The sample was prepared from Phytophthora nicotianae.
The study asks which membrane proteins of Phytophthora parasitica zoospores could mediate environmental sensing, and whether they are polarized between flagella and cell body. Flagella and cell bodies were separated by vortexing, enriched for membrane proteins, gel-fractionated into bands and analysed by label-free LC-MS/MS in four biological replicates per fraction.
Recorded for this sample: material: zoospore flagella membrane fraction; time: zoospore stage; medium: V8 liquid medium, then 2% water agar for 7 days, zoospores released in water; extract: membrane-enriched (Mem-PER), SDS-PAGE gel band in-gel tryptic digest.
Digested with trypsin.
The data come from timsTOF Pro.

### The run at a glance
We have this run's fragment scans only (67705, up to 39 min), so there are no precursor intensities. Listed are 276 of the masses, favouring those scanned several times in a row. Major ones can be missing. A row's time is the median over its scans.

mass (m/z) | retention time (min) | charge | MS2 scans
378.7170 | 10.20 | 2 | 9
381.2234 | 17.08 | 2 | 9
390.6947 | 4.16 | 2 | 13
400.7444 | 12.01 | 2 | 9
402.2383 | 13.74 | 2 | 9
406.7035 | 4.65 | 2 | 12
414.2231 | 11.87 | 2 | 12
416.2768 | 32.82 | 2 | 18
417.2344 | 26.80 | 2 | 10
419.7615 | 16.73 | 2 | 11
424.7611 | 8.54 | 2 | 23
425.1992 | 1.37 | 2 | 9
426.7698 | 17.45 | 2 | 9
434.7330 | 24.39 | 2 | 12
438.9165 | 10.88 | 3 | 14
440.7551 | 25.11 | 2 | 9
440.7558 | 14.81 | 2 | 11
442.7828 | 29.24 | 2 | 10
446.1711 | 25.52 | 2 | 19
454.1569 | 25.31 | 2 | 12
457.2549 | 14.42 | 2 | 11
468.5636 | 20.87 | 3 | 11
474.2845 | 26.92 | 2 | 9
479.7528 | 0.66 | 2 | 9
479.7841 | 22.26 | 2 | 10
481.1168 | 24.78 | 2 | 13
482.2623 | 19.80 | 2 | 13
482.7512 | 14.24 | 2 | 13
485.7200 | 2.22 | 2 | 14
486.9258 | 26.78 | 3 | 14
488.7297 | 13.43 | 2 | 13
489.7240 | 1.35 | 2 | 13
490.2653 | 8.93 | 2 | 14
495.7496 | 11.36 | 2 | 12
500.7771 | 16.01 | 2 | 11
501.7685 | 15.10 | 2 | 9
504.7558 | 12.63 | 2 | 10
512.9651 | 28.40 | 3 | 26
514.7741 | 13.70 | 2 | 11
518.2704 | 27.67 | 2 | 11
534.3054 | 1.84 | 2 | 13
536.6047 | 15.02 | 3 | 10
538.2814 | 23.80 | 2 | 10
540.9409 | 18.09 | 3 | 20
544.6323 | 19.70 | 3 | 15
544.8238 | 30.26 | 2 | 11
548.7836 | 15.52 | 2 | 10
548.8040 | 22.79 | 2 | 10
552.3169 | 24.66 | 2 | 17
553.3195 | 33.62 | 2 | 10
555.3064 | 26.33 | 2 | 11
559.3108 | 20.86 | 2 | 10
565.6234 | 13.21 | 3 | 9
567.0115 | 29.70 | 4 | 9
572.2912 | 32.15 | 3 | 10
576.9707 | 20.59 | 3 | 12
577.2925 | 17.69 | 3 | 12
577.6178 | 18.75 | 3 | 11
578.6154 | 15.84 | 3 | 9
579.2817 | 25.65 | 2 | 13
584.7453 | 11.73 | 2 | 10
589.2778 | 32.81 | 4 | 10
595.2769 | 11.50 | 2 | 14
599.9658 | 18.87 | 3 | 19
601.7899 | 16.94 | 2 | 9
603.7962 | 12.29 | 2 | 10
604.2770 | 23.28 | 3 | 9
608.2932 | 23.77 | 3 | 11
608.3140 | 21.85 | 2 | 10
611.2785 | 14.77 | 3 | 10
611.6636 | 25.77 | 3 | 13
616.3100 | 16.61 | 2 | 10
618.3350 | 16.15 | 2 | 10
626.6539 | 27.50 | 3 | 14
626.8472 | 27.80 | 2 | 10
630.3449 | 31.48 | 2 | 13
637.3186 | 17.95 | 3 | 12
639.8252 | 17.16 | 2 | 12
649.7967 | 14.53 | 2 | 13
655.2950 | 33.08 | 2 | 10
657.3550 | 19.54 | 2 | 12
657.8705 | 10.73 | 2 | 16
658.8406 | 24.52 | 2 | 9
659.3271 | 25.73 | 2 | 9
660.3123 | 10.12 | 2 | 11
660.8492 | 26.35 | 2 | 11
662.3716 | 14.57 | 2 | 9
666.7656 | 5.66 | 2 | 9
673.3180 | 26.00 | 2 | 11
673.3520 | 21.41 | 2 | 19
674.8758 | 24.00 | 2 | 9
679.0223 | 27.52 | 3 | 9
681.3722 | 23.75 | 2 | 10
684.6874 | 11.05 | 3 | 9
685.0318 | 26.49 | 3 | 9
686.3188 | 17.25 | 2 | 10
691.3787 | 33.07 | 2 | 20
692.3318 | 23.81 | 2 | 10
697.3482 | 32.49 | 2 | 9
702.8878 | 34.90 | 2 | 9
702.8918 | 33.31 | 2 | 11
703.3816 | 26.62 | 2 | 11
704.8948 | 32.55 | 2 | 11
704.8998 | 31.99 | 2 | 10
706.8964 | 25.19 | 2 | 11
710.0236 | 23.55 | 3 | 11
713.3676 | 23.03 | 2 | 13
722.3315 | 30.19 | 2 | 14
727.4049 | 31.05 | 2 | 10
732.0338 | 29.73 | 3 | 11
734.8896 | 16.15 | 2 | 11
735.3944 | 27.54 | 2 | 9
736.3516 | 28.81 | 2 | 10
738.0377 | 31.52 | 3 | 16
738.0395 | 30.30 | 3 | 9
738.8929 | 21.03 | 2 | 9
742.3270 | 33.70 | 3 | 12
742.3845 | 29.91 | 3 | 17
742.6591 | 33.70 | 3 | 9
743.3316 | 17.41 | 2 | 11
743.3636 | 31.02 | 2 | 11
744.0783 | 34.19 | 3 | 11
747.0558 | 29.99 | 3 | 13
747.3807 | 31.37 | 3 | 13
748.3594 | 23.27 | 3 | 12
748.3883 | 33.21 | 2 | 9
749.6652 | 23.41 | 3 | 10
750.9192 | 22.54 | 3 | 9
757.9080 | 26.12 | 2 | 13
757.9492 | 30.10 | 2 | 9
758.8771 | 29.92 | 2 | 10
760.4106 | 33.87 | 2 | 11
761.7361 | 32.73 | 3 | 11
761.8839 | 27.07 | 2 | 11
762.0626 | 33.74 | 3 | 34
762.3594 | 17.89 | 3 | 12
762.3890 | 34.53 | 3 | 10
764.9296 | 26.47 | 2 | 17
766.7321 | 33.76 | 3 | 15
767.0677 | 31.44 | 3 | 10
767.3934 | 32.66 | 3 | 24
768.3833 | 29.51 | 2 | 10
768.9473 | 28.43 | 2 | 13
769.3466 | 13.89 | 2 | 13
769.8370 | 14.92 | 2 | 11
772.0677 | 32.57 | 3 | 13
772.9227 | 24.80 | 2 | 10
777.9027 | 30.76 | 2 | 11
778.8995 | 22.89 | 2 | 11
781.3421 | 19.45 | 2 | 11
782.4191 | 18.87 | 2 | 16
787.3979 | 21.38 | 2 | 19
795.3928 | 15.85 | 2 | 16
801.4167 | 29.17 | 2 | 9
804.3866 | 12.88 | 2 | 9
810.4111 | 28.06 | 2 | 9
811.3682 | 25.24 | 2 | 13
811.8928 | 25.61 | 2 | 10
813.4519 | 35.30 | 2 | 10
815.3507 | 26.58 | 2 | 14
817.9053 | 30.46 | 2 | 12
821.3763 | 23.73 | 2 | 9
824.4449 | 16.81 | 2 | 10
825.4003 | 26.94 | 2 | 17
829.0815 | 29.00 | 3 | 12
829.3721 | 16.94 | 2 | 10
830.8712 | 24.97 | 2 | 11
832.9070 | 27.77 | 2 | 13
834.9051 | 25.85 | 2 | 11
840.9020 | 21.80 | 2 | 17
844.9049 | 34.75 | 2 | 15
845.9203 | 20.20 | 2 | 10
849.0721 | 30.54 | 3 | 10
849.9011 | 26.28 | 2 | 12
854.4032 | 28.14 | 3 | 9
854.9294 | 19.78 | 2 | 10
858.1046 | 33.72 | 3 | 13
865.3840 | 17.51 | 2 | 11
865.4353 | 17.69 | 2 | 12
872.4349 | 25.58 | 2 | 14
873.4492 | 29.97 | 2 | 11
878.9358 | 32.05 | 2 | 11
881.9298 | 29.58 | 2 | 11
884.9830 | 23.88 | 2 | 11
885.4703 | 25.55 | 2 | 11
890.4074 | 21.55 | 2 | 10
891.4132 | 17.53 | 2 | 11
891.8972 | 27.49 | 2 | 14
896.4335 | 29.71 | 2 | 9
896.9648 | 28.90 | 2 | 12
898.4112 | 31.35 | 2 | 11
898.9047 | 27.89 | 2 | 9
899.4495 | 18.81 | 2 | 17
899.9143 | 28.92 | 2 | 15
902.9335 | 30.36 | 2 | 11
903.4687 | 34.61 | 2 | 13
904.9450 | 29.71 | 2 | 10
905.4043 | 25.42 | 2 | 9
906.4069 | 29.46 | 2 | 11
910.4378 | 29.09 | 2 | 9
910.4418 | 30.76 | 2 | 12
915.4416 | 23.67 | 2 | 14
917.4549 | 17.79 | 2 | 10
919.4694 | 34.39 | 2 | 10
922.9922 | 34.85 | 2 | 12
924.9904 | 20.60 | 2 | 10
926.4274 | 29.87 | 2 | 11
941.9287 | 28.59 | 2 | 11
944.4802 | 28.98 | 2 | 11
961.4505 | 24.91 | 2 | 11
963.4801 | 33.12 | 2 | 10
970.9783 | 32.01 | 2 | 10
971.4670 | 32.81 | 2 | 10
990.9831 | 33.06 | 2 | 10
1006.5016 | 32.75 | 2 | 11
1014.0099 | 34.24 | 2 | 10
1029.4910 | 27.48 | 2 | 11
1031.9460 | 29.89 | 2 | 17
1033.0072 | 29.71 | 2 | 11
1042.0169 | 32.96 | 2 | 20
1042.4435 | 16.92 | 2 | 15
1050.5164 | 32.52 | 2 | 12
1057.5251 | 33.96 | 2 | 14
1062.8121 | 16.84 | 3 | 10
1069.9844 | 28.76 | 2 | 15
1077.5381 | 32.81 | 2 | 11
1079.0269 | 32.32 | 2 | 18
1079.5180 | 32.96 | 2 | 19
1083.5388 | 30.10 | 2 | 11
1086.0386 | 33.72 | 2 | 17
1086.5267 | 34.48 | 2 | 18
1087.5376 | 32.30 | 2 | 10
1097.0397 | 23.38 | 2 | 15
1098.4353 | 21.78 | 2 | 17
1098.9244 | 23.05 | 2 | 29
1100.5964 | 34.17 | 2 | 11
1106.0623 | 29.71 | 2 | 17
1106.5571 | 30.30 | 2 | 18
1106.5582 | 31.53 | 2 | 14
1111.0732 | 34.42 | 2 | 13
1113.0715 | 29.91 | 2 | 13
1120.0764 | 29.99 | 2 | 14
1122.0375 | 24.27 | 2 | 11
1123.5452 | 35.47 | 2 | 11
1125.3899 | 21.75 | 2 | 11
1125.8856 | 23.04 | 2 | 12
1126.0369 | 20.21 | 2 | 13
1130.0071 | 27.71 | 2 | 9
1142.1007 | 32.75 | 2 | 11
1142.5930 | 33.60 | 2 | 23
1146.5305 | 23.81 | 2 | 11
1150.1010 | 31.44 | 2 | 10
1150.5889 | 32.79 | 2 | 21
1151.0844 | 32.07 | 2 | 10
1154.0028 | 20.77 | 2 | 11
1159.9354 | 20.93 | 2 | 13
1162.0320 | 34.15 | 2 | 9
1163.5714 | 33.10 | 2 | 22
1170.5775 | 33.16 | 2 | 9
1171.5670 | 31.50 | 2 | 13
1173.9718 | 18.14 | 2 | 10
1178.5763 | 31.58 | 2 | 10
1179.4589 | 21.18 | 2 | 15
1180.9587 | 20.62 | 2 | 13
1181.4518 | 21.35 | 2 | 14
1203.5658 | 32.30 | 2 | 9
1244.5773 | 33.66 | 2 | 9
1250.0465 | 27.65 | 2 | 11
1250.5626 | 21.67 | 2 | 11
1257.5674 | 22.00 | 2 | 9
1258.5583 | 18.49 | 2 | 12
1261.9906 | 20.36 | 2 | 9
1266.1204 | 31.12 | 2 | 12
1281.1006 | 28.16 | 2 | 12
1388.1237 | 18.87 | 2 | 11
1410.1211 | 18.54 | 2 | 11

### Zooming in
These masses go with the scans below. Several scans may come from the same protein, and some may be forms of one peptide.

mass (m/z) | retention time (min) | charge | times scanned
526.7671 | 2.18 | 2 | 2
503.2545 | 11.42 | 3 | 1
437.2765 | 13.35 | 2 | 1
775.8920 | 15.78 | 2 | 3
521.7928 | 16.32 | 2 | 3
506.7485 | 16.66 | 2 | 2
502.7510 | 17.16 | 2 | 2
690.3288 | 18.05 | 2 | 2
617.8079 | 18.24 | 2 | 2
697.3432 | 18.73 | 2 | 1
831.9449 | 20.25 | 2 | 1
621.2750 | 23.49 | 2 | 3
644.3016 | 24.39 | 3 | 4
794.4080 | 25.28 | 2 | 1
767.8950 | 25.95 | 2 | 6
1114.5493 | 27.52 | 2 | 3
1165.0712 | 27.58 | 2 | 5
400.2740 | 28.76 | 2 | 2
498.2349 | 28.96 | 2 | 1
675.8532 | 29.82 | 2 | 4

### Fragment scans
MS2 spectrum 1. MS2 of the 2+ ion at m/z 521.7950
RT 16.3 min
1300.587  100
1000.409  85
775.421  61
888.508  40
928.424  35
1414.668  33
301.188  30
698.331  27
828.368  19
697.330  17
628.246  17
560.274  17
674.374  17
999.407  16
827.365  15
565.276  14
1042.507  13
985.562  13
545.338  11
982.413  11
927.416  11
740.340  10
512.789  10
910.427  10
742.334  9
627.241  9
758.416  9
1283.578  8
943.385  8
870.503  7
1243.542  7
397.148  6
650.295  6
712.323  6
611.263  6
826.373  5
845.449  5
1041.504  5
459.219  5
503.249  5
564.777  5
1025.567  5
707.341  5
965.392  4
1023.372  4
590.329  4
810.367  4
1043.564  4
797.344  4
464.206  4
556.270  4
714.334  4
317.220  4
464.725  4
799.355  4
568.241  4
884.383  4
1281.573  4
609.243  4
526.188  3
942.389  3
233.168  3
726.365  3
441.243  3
Fragment matches:
m/z 317.22: y3
m/z 545.34: y5
m/z 674.37: y6
m/z 775.42: y7
m/z 888.51: y8
m/z 985.56: y9
m/z 726.37: b7
m/z 870.50: y8-H2O
m/z 512.79: prec-H2O 2+
Leading candidate: GPLTEEVVAK
Reliability: high, 99%
Runners-up: nothing close
Source protein: E1 ubiquitin-activating enzyme (L916_16427, W2I8S7)

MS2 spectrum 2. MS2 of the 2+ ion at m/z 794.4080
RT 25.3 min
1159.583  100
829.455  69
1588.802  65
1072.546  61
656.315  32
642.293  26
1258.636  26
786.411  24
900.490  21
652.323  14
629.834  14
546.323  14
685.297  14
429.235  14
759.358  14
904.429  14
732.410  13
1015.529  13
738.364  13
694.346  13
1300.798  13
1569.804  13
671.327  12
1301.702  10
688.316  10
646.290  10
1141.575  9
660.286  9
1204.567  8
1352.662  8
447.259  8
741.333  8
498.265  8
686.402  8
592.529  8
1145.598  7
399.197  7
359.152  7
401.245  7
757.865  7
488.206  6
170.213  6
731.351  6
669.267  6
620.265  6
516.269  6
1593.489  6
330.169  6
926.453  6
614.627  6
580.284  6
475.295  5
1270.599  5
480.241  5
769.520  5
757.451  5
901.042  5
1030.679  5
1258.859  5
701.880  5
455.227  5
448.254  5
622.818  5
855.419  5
Fragment matches:
m/z 447.26: y4
m/z 546.32: y5
m/z 732.41: y6
m/z 829.46: y7
m/z 900.49: y8
m/z 1015.53: y9
m/z 1072.55: y10
m/z 1159.58: y11
m/z 580.28: y11 2+
m/z 1258.64: y12
m/z 629.83: y12 2+
m/z 694.35: y13 2+
m/z 330.17: b3
m/z 429.24: b4
m/z 516.27: b5
m/z 688.32: b7
m/z 759.36: b8
m/z 1141.58: b11
m/z 498.27: b5-H2O
m/z 741.33: b8-H2O
m/z 1352.66: b13-H2O
Leading candidate: LSEVSGDAPWVQTAK
Reliability: high, 99%
Runners-up: nothing close
Source protein: Tudor domain-containing protein 1 (AM587_10012564, A0A0W8CDH2)

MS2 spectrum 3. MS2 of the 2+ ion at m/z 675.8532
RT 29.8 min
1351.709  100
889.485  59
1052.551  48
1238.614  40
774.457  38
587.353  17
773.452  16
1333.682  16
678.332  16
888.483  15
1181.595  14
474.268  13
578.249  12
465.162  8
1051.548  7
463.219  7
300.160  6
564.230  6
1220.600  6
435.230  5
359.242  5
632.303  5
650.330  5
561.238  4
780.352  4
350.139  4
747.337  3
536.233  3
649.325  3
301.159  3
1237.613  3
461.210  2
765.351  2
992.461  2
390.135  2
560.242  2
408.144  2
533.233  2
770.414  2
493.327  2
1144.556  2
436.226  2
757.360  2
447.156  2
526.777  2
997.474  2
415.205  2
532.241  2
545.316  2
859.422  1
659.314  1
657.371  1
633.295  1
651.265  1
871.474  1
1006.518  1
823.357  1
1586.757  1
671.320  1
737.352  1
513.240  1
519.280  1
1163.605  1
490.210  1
Fragment matches:
m/z 359.24: y3
m/z 474.27: y4
m/z 587.35: y5
m/z 773.45: y7
m/z 888.48: y8
m/z 1051.55: y9
m/z 1237.61: y11
m/z 300.16: b3
m/z 463.22: b4
m/z 578.25: b5
m/z 992.46: b9
m/z 560.24: b5-H2O
m/z 859.42: b8-H2O
m/z 350.14: internal-GEY
m/z 408.14: internal-EYD
m/z 465.16: internal-GEYD
Leading candidate: IGEYDVSIDIAR
Reliability: high, 99%
Runners-up: nothing close
Source protein: Bacterial Pleckstrin homology domain-containing protein (AM587_10010340, A0A0W8D560)

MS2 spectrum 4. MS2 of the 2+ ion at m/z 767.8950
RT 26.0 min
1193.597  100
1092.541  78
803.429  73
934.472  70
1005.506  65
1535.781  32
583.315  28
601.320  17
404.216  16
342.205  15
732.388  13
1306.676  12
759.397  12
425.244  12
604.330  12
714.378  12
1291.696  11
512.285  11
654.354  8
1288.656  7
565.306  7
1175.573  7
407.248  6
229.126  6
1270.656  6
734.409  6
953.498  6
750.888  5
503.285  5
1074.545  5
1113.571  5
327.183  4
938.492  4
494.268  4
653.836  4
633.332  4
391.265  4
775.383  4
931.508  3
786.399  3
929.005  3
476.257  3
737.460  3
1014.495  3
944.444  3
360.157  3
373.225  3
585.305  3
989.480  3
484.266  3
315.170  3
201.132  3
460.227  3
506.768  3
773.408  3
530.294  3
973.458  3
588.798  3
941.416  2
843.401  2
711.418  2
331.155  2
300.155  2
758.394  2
Fragment matches:
m/z 404.22: y4
m/z 503.29: y5
m/z 604.33: y6
m/z 732.39: y7
m/z 803.43: y8
m/z 934.47: y9
m/z 1005.51: y10
m/z 1092.54: y11
m/z 1193.60: y12
m/z 1306.68: y13
m/z 653.84: y13 2+
m/z 342.21: b3
m/z 601.32: b6
m/z 315.17: y3-H2O
m/z 714.38: y7-H2O
m/z 786.40: y8-NH3
m/z 1074.55: y11-H2O
m/z 1175.57: y12-H2O
m/z 1288.66: y13-H2O
m/z 425.24: b4-H2O
m/z 583.32: b6-H2O
m/z 1014.50: b10-H2O
m/z 1113.57: b11-H2O
m/z 300.16: internal-VAE
Leading candidate: EVITSAMAQTVAEGK
Reliability: high, 99%
Runners-up: nothing close
Source protein: Bacterial Pleckstrin homology domain-containing protein (AM587_10010340, A0A0W8D560)

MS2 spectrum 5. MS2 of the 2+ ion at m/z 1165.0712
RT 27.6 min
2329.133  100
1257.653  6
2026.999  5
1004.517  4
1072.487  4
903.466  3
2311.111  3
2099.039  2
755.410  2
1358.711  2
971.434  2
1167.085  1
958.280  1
Fragment matches:
m/z 903.47: y8
m/z 1004.52: y9
m/z 1257.65: y12
m/z 1358.71: y13
m/z 2099.04: y21
m/z 971.43: b10
m/z 1072.49: b11
m/z 2329.13: prec
Leading candidate: TEAPASDDALTPGVTPTC(cam)PSLTK
Reliability: low, 60%
Runners-up: nothing close
Source protein: Vesicle transport protein (L917_02659, W2LT79), if the peptide is right

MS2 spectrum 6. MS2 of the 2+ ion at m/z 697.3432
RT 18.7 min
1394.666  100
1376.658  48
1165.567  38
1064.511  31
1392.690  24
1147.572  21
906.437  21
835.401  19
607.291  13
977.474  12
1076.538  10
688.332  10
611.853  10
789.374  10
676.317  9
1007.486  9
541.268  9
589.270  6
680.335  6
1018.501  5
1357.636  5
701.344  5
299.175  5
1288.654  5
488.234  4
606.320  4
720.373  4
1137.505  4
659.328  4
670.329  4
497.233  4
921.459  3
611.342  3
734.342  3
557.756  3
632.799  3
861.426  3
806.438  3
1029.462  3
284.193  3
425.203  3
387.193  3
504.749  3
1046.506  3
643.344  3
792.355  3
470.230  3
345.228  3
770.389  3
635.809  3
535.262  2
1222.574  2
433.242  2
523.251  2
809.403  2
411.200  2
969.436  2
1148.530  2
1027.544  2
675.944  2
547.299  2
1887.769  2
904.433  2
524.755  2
Fragment matches:
m/z 433.24: y4
m/z 607.29: y5
m/z 720.37: y6
m/z 835.40: y7
m/z 906.44: y8
m/z 1007.49: y9
m/z 1064.51: y10
m/z 1165.57: y11
m/z 387.19: b4
m/z 488.23: b5
m/z 589.27: y5-H2O
m/z 1046.51: y10-H2O
m/z 1148.53: y11-NH3
m/z 470.23: b5-H2O
m/z 541.27: b6-H2O
m/z 688.33: prec-H2O 2+
Leading candidate: DLTGTADIC(pam)NTAK
Reliability: fairly high, 90%
Runners-up: nothing close
Source protein: Bacterial Pleckstrin homology domain-containing protein (AM587_10010340, A0A0W8D560)

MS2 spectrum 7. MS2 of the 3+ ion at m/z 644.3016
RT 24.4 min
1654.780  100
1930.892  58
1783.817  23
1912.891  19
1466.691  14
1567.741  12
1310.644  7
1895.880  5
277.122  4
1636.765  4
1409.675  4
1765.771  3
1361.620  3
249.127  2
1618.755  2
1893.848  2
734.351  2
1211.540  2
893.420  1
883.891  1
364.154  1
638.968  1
Fragment matches:
m/z 1211.54: y9
m/z 1409.68: y11
m/z 1466.69: y12
m/z 1567.74: y13
m/z 1654.78: y14
m/z 1783.82: y15
m/z 277.12: b2
m/z 364.15: b3
m/z 1636.77: y14-H2O
m/z 883.89: b15-H2O 2+
m/z 249.13: a2
m/z 1930.89: prec
Leading candidate: FESTGVVDRDC(cam)ELEFK
Reliability: fairly high, 90%
Runners-up: nothing close
Source protein: Bacterial Pleckstrin homology domain-containing protein (AM587_10010340, A0A0W8D560)

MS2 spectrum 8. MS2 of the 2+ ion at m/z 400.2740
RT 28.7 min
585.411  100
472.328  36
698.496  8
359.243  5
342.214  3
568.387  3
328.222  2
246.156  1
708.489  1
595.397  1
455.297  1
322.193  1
Fragment matches:
m/z 246.16: y2
m/z 359.24: y3
m/z 472.33: y4
m/z 585.41: y5
m/z 698.50: y6
m/z 328.22: b3
m/z 342.21: y3-NH3
m/z 455.30: y4-NH3
m/z 568.39: y5-NH3
Leading candidate: TLLLLAR
Reliability: high, 99%
Runners-up: nothing close
Source protein: Bacterial Pleckstrin homology domain-containing protein (AM587_10010340, A0A0W8D560)

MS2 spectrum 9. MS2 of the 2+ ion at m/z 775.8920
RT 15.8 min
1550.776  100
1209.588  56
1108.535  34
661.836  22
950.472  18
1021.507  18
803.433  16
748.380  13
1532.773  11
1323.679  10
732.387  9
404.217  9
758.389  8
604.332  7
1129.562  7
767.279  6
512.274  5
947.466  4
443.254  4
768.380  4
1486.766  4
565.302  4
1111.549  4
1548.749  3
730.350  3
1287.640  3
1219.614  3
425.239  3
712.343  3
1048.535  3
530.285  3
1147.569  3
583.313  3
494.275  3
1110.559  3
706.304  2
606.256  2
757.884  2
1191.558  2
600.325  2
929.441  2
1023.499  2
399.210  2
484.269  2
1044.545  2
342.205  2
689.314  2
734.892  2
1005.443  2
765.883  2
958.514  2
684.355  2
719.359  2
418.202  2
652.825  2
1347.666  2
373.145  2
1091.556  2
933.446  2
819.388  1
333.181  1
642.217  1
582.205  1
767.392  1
Against scan 4, this peptide measures about 15.99 Da heavier. Recurring here: that scan's b3, y4, y6, y7 and y8. Moved by the same mass, divided by the ion's charge: scan 4's y9 to 950.47, y10 to 1021.51, y11 to 1108.54, y12 to 1209.59, y13 2+ to 661.84.
Fragment matches:
m/z 333.18: y3
m/z 404.22: y4
m/z 604.33: y6
m/z 732.39: y7
m/z 803.43: y8
m/z 950.47: y9
m/z 1021.51: y10
m/z 1108.54: y11
m/z 1209.59: y12
m/z 661.84: y13 2+
m/z 342.21: b3
m/z 443.25: b4
m/z 530.29: b5
m/z 819.39: b8
m/z 947.47: b9
m/z 1147.57: b11
m/z 1347.67: b13
m/z 933.45: y9-NH3
m/z 1044.55: y11-CH4SO
m/z 1191.56: y12-H2O
m/z 652.83: y13-H2O 2+
m/z 425.24: b4-H2O
m/z 512.27: b5-H2O
m/z 583.31: b6-H2O
m/z 730.35: b7-H2O
m/z 929.44: b9-H2O
m/z 1129.56: b11-H2O
m/z 767.39: prec-NH3 2+
m/z 1550.78: prec
Leading candidate: EVITSAM(ox)AQTVAEGK
Reliability: high, 99%
Runners-up: nothing close
Source protein: Bacterial Pleckstrin homology domain-containing protein (AM587_10010340, A0A0W8D560)

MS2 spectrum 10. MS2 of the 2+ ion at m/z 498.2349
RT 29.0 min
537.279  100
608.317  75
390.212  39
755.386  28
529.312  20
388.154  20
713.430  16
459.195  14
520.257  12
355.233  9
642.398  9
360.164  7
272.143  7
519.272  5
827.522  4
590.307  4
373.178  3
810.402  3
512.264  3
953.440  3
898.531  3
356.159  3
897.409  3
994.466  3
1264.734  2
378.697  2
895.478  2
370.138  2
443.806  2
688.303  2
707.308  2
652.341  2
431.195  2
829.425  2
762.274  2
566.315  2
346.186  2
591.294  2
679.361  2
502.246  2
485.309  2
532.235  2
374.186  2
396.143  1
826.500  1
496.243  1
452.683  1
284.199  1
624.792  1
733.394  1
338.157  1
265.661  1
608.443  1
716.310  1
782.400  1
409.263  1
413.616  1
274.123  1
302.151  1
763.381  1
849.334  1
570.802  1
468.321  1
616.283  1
Fragment matches:
m/z 390.21: y3
m/z 537.28: y4
m/z 608.32: y5
m/z 755.39: y6
m/z 388.15: b3
m/z 459.20: b4
m/z 707.31: b6
m/z 373.18: y3-NH3
m/z 519.27: y4-H2O
m/z 520.26: y4-NH3
m/z 590.31: y5-H2O
m/z 591.29: y5-NH3
m/z 370.14: b3-H2O
m/z 360.16: a3
m/z 431.20: a4
Leading candidate: (pyro)-QEFAFTNR
Reliability: high, 99%
Runners-up: nothing close
Source protein: Bacterial Pleckstrin homology domain-containing protein (AM587_10010340, A0A0W8D560)

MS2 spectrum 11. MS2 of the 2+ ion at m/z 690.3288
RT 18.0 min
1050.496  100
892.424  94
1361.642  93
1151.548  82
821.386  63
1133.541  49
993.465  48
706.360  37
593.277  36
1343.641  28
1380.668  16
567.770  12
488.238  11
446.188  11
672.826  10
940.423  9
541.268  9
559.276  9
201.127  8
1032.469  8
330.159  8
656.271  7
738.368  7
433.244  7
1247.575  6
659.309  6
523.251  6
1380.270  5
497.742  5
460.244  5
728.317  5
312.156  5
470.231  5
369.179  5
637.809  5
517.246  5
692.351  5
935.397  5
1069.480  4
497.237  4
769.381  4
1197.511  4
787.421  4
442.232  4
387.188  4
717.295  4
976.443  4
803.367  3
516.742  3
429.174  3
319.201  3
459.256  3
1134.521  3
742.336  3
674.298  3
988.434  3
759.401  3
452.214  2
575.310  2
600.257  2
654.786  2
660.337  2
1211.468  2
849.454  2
Compared with scan 6, the neutral mass is about 14.03 Da lighter. Shared peaks include that scan's b4, b5 and y4. Shifted by that mass: that scan's y5 to 593.28, y6 to 706.36, y7 to 821.39, y8 to 892.42, y9 to 993.47.
Fragment matches:
m/z 319.20: y3
m/z 433.24: y4
m/z 593.28: y5
m/z 706.36: y6
m/z 821.39: y7
m/z 892.42: y8
m/z 993.47: y9
m/z 497.24: y9 2+
m/z 1050.50: y10
m/z 1151.55: y11
m/z 387.19: b4
m/z 488.24: b5
m/z 559.28: b6
m/z 674.30: b7
m/z 803.37: y7-H2O
m/z 976.44: y9-NH3
m/z 1032.47: y10-H2O
m/z 516.74: y10-H2O 2+
m/z 517.25: y10-NH3 2+
m/z 1133.54: y11-H2O
m/z 1134.52: y11-NH3
m/z 567.77: y11-NH3 2+
m/z 312.16: b3-H2O
m/z 369.18: b4-H2O
m/z 470.23: b5-H2O
m/z 541.27: b6-H2O
m/z 769.38: b8-H2O
m/z 201.13: a2
m/z 460.24: a5
Leading candidate: DLTGTADIC(cam)NTAK
Reliability: high, 99%
Runners-up: nothing close
Source protein: Bacterial Pleckstrin homology domain-containing protein (AM587_10010340, A0A0W8D560)

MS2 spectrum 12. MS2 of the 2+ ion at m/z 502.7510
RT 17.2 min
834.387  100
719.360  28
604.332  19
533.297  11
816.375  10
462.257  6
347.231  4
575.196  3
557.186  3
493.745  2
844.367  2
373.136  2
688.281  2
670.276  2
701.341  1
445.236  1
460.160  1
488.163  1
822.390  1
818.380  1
Fragment matches:
m/z 347.23: y3
m/z 462.26: y4
m/z 533.30: y5
m/z 604.33: y6
m/z 719.36: y7
m/z 834.39: y8
m/z 445.24: y4-NH3
m/z 816.38: y8-H2O
m/z 493.75: prec-H2O 2+
m/z 373.14: internal-DDAA
Leading candidate: GLDDAADSLK
Reliability: high, 99%
Runners-up: nothing close
Source protein: Bacterial Pleckstrin homology domain-containing protein (AM587_10010340, A0A0W8D560)

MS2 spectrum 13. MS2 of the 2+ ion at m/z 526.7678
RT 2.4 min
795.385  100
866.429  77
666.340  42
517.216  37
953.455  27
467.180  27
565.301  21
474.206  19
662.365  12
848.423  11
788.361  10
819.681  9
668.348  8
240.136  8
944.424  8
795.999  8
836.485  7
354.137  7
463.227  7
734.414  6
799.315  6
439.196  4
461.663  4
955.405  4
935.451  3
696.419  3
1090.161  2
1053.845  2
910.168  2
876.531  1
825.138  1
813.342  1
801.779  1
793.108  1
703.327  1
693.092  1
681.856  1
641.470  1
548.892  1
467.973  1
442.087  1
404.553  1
Fragment matches:
m/z 565.30: y5
m/z 666.34: y6
m/z 795.39: y7
m/z 866.43: y8
m/z 953.46: y9
m/z 848.42: y8-H2O
m/z 935.45: y9-H2O
m/z 240.14: b3-H2O
Leading candidate: VSAETSTTTR
Reliability: high, 99%
Runners-up: nothing close
Source protein: Bacterial Pleckstrin homology domain-containing protein (AM587_10010340, A0A0W8D560)

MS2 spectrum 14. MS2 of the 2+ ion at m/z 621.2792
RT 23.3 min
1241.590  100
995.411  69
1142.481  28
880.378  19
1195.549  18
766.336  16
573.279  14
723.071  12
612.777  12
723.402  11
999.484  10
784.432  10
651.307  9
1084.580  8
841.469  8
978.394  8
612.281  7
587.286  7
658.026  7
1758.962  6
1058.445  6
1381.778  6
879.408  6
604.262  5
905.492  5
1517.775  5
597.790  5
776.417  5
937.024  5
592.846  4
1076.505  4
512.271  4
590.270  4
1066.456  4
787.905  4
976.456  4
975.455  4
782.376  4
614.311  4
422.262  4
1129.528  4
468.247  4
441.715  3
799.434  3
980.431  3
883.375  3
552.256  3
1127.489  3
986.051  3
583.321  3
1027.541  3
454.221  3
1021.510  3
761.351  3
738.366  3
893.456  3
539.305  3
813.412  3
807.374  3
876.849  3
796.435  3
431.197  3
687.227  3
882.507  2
Fragment matches:
m/z 651.31: y5
m/z 766.34: y6
m/z 880.38: y7
m/z 995.41: y8
m/z 1142.48: y9
m/z 978.39: y8-NH3
m/z 612.28: prec-H2O 2+
Leading candidate: VFDNDDDFVR
Reliability: fairly high, 90%
Runners-up: nothing close
Source protein: Tudor domain-containing protein 1 (AM587_10012564, A0A0W8CDH2)

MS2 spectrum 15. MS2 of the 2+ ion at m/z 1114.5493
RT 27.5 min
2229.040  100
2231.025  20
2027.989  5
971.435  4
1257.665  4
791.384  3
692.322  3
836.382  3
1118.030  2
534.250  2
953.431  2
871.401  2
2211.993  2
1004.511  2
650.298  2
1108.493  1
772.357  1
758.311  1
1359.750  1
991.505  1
Fragment matches:
m/z 1004.51: y9
m/z 1257.67: y12
m/z 2027.99: y20
m/z 971.44: b10
m/z 953.43: b10-H2O
Leading candidate: EAPASDDALTPGVTPTC(cam)PSLTK
Reliability: low, 60%
Runners-up: nothing close
Source protein: Vesicle transport protein (L917_02659, W2LT79), if the peptide is right

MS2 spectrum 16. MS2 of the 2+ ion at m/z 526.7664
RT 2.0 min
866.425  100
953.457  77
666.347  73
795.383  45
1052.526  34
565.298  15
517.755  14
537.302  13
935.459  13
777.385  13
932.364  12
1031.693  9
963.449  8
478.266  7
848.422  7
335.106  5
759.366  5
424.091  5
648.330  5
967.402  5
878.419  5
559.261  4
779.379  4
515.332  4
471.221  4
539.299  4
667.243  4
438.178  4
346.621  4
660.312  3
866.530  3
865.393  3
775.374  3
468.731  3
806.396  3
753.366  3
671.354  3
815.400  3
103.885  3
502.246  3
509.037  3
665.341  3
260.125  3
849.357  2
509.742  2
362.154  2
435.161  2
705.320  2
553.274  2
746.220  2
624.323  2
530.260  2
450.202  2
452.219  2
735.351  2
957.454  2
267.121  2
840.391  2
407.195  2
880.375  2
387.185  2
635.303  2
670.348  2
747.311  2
The same precursor as scan 13 and at about the same time. Shared peaks include scan 13's y5, y6, y7, y8 and y9.
Fragment matches:
m/z 478.27: y4
m/z 565.30: y5
m/z 666.35: y6
m/z 795.38: y7
m/z 866.43: y8
m/z 953.46: y9
m/z 387.19: b4
m/z 878.42: b9
m/z 648.33: y6-H2O
m/z 777.39: y7-H2O
m/z 848.42: y8-H2O
m/z 935.46: y9-H2O
m/z 759.37: b8-H2O
m/z 517.76: prec-H2O 2+
m/z 1052.53: prec
Leading candidate: VSAETSTTTR
Reliability: high, 99%
Runners-up: nothing close
Source protein: Bacterial Pleckstrin homology domain-containing protein (AM587_10010340, A0A0W8D560)

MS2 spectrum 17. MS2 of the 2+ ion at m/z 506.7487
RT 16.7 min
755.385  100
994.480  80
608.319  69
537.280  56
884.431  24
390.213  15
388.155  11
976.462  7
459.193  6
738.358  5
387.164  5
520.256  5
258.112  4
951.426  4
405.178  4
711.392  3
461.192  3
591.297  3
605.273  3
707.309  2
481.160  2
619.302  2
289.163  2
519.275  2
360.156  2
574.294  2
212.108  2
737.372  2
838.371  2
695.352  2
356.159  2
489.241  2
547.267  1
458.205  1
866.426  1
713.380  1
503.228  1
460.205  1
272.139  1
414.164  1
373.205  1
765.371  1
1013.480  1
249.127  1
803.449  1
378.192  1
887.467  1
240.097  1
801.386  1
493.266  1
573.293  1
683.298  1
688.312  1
Compared with scan 10, the neutral mass is about 17.03 Da heavier. Shared peaks include that scan's y3, y4, y5 and y6. Shifted by that mass: that scan's b3 to 405.18.
Fragment matches:
m/z 289.16: y2
m/z 390.21: y3
m/z 537.28: y4
m/z 608.32: y5
m/z 755.39: y6
m/z 378.19: y6 2+
m/z 884.43: y7
m/z 258.11: b2
m/z 405.18: b3
m/z 838.37: b7
m/z 272.14: y2-NH3
m/z 519.28: y4-H2O
m/z 520.26: y4-NH3
m/z 591.30: y5-NH3
m/z 737.37: y6-H2O
m/z 738.36: y6-NH3
m/z 866.43: y7-H2O
m/z 240.10: b2-H2O
m/z 387.16: b3-H2O
m/z 388.16: b3-NH3
m/z 458.21: b4-H2O
m/z 459.19: b4-NH3
m/z 605.27: b5-H2O
m/z 707.31: b6-NH3
Leading candidate: QEFAFTNR
Reliability: high, 99%
Runners-up: nothing close
Source protein: Bacterial Pleckstrin homology domain-containing protein (AM587_10010340, A0A0W8D560)

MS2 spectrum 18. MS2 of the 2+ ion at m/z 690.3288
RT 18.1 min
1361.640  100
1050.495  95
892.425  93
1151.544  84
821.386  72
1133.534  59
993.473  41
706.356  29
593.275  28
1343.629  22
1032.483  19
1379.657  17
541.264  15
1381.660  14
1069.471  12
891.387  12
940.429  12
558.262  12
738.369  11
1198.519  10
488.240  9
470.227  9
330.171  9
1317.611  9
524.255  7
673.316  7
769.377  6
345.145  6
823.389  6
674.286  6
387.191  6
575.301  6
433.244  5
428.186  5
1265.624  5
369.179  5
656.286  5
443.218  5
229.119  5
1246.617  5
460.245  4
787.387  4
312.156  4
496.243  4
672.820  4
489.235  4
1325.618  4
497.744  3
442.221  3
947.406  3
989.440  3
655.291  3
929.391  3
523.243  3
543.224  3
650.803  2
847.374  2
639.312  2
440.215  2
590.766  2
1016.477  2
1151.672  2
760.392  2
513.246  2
Same precursor as scan 11 and at about the same time. Recurring here: that scan's y4, y5, y6, y7, y8, y9, y10 and y11.
Fragment matches:
m/z 433.24: y4
m/z 593.28: y5
m/z 706.36: y6
m/z 821.39: y7
m/z 892.43: y8
m/z 993.47: y9
m/z 1050.50: y10
m/z 1151.54: y11
m/z 229.12: b2
m/z 330.17: b3
m/z 387.19: b4
m/z 488.24: b5
m/z 787.39: b8
m/z 1032.48: y10-H2O
m/z 1133.53: y11-H2O
m/z 1246.62: y12-H2O
m/z 312.16: b3-H2O
m/z 369.18: b4-H2O
m/z 470.23: b5-H2O
m/z 541.26: b6-H2O
m/z 656.29: b7-H2O
m/z 769.38: b8-H2O
m/z 460.25: a5
m/z 1379.66: prec
m/z 345.15: internal-GTAD
Leading candidate: DLTGTADIC(cam)NTAK
Reliability: high, 99%
Runners-up: nothing close
Source protein: Bacterial Pleckstrin homology domain-containing protein (AM587_10010340, A0A0W8D560)

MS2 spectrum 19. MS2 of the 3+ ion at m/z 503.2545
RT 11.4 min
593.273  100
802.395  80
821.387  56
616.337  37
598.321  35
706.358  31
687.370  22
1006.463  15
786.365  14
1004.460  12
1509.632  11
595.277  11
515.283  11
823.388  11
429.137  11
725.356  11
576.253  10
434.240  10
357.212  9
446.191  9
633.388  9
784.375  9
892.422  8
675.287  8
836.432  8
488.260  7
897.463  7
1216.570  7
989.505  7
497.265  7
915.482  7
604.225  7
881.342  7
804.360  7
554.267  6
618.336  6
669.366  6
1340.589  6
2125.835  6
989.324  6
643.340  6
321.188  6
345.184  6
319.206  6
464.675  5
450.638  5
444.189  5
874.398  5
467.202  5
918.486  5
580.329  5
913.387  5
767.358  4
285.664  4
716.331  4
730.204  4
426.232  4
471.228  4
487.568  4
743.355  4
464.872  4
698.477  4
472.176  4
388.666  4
Against scan 11, this peptide measures about 128.10 Da heavier. Recurring here: scan 11's y5, y6, y7 and y8. Shifted by that mass: scan 11's b4 to 515.28 (b5 here), b5 to 616.34 (b6 here), b6 to 687.37 (b7 here), b7 to 802.40 (b8 here).
Fragment matches:
m/z 593.27: y5
m/z 706.36: y6
m/z 821.39: y7
m/z 892.42: y8
m/z 357.21: b3
m/z 515.28: b5
m/z 616.34: b6
m/z 687.37: b7
m/z 802.40: b8
m/z 915.48: b9
m/z 595.28: b11 2+
m/z 576.25: y5-NH3
m/z 804.36: y7-NH3
m/z 598.32: b6-H2O
m/z 669.37: b7-H2O
m/z 897.46: b9-H2O
Leading candidate: KDLTGTADIC(cam)NTAK
Reliability: high, 99%
Runners-up: nothing close
Source protein: Bacterial Pleckstrin homology domain-containing protein (AM587_10010340, A0A0W8D560)

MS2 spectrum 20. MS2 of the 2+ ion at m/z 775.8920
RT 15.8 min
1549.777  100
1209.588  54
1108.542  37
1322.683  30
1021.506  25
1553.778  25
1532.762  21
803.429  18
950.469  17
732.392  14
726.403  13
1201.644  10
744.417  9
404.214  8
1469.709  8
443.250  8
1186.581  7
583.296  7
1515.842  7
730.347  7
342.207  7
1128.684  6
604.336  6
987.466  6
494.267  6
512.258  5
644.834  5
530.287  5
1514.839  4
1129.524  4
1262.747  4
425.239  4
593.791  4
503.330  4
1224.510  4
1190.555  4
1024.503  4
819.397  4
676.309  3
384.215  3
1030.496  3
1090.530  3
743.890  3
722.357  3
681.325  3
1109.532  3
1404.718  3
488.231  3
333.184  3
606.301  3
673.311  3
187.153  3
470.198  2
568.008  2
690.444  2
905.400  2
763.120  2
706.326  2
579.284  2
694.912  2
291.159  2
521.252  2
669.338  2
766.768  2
The same precursor as scan 9 and at about the same time. Shared peaks include scan 9's y4, y6, y7, y8, y9, y10, y11 and y12.
Fragment matches:
m/z 333.18: y3
m/z 404.21: y4
m/z 604.34: y6
m/z 732.39: y7
m/z 803.43: y8
m/z 950.47: y9
m/z 1021.51: y10
m/z 1108.54: y11
m/z 1209.59: y12
m/z 1322.68: y13
m/z 342.21: b3
m/z 443.25: b4
m/z 530.29: b5
m/z 819.40: b8
m/z 1090.53: y11-H2O
m/z 1404.72: y14-NH3
m/z 425.24: b4-H2O
m/z 730.35: b7-H2O
m/z 1030.50: b10-H2O
Leading candidate: EVITSAM(ox)AQTVAEGK
Reliability: high, 99%
Runners-up: nothing close
Source protein: Bacterial Pleckstrin homology domain-containing protein (AM587_10010340, A0A0W8D560)

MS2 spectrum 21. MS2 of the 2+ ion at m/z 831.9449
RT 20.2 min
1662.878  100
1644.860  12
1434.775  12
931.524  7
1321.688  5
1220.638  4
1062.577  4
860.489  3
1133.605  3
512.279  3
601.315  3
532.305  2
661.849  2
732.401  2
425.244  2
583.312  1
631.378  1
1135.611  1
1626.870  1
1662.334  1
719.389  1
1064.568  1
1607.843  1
Relative to scan 4, the neutral mass is about 128.10 Da heavier. Shared peaks include that scan's b6. Shifted by that mass: scan 4's y4 to 532.31 (y5 here), y5 to 631.38 (y6 here), y7 to 860.49 (y8 here), y8 to 931.52 (y9 here), y9 to 1062.58 (y10 here).
Fragment matches:
m/z 532.31: y5
m/z 631.38: y6
m/z 860.49: y8
m/z 931.52: y9
m/z 1062.58: y10
m/z 1133.61: y11
m/z 1220.64: y12
m/z 1321.69: y13
m/z 1434.78: y14
m/z 601.32: b6
m/z 425.24: b4-H2O
m/z 512.28: b5-H2O
m/z 583.31: b6-H2O
m/z 1662.88: prec
Leading candidate: EVITSAMAQTVAEGKK
Reliability: high, 99%
Runners-up: nothing close
Source protein: Bacterial Pleckstrin homology domain-containing protein (AM587_10010340, A0A0W8D560)

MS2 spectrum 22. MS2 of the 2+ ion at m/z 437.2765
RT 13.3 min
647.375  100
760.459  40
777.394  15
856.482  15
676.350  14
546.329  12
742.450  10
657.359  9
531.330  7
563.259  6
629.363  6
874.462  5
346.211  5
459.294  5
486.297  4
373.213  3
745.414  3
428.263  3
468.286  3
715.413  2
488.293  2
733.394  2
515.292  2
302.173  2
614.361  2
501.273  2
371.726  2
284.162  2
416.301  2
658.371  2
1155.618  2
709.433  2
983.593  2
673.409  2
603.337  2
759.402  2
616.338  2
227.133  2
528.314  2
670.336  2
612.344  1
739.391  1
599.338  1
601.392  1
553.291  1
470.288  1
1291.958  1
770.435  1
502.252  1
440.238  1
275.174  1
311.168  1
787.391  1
Fragment matches:
m/z 275.17: y2
m/z 346.21: y3
m/z 459.29: y4
m/z 546.33: y5
m/z 647.38: y6
m/z 760.46: y7
m/z 528.31: y5-H2O
m/z 629.36: y6-H2O
m/z 742.45: y7-H2O
m/z 371.73: y7-H2O 2+
m/z 709.43: b7-H2O
m/z 284.16: internal-LTS-H2O
m/z 302.17: internal-LTS
m/z 373.21: internal-TSIA
Leading candidate: ILTSIAQK
Reliability: high, 99%
Runners-up: nothing close
Source protein: Vesicle transport protein (L917_02659, W2LT79)

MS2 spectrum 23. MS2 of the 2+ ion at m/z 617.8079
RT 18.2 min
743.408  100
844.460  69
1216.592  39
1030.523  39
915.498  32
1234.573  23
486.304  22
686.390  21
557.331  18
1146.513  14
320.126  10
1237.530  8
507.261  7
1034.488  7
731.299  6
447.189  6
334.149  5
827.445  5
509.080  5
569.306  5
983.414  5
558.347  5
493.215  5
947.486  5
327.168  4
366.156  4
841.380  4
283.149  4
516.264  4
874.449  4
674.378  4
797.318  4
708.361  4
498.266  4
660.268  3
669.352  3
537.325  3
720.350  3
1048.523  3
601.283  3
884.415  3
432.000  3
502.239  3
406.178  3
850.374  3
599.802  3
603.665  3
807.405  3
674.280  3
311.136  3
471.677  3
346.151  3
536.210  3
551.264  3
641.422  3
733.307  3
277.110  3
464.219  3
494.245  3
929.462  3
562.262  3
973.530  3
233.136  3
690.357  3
Fragment matches:
m/z 486.30: y4
m/z 686.39: y6
m/z 743.41: y7
m/z 844.46: y8
m/z 915.50: y9
m/z 1030.52: y10
m/z 320.13: b3
m/z 669.35: y6-NH3
m/z 827.45: y8-NH3
m/z 507.26: y10-NH3 2+
m/z 660.27: b7-H2O
m/z 731.30: b8-H2O
Leading candidate: GFDATGEAPITR
Reliability: high, 99%
Runners-up: nothing close
Source protein: E1 ubiquitin-activating enzyme (L916_16427, W2I8S7)

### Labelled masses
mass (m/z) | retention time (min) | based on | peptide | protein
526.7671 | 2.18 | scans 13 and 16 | VSAETSTTTR | Bacterial Pleckstrin homology domain-containing protein (A0A0W8D560)
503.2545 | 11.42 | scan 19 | KDLTGTADIC(cam)NTAK | Bacterial Pleckstrin homology domain-containing protein (A0A0W8D560)
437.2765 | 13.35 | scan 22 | ILTSIAQK | Vesicle transport protein (W2LT79)
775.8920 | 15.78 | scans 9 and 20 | EVITSAM(ox)AQTVAEGK | Bacterial Pleckstrin homology domain-containing protein (A0A0W8D560)
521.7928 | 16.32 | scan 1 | GPLTEEVVAK | E1 ubiquitin-activating enzyme (W2I8S7)
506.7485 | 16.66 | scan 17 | QEFAFTNR | Bacterial Pleckstrin homology domain-containing protein (A0A0W8D560)
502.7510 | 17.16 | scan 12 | GLDDAADSLK | Bacterial Pleckstrin homology domain-containing protein (A0A0W8D560)
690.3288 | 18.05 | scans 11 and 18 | DLTGTADIC(cam)NTAK | Bacterial Pleckstrin homology domain-containing protein (A0A0W8D560)
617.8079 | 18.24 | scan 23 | GFDATGEAPITR | E1 ubiquitin-activating enzyme (W2I8S7)
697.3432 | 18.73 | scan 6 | DLTGTADIC(pam)NTAK | Bacterial Pleckstrin homology domain-containing protein (A0A0W8D560)
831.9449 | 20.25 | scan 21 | EVITSAMAQTVAEGKK | Bacterial Pleckstrin homology domain-containing protein (A0A0W8D560)
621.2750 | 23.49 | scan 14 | VFDNDDDFVR | Tudor domain-containing protein 1 (A0A0W8CDH2)
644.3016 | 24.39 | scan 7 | FESTGVVDRDC(cam)ELEFK | Bacterial Pleckstrin homology domain-containing protein (A0A0W8D560)
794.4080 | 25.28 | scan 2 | LSEVSGDAPWVQTAK | Tudor domain-containing protein 1 (A0A0W8CDH2)
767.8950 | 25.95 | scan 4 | EVITSAMAQTVAEGK | Bacterial Pleckstrin homology domain-containing protein (A0A0W8D560)
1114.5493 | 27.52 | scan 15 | EAPASDDALTPGVTPTC(cam)PSLTK (uncertain) | Vesicle transport protein (W2LT79), if the peptide is right
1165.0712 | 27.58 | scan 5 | TEAPASDDALTPGVTPTC(cam)PSLTK (uncertain) | Vesicle transport protein (W2LT79), if the peptide is right
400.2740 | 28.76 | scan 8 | TLLLLAR | Bacterial Pleckstrin homology domain-containing protein (A0A0W8D560)
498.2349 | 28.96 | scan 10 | (pyro)-QEFAFTNR | Bacterial Pleckstrin homology domain-containing protein (A0A0W8D560)
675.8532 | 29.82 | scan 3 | IGEYDVSIDIAR | Bacterial Pleckstrin homology domain-containing protein (A0A0W8D560)

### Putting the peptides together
- Scans 1 and 23: 2 peptides of E1 ubiquitin-activating enzyme (L916_16427, W2I8S7). These scans cover residues 111-120 and 172-183 of its 1124 residues.
- Scans 2 and 14: 2 peptides of Tudor domain-containing protein 1 (AM587_10012564, A0A0W8CDH2). These scans cover residues 154-163 and 168-182 of its 260 residues.
- Scans 3, 4, 6, 7, 8, 9, 10, 11, 12, 13, 16, 17, 18, 19, 20 and 21: 10 peptides of Bacterial Pleckstrin homology domain-containing protein (AM587_10010340, A0A0W8D560). These scans cover residues 7-20, 101-112, 124-130, 145-154, 186-201, 271-278, 283-292 and 310-325 of its 430 residues.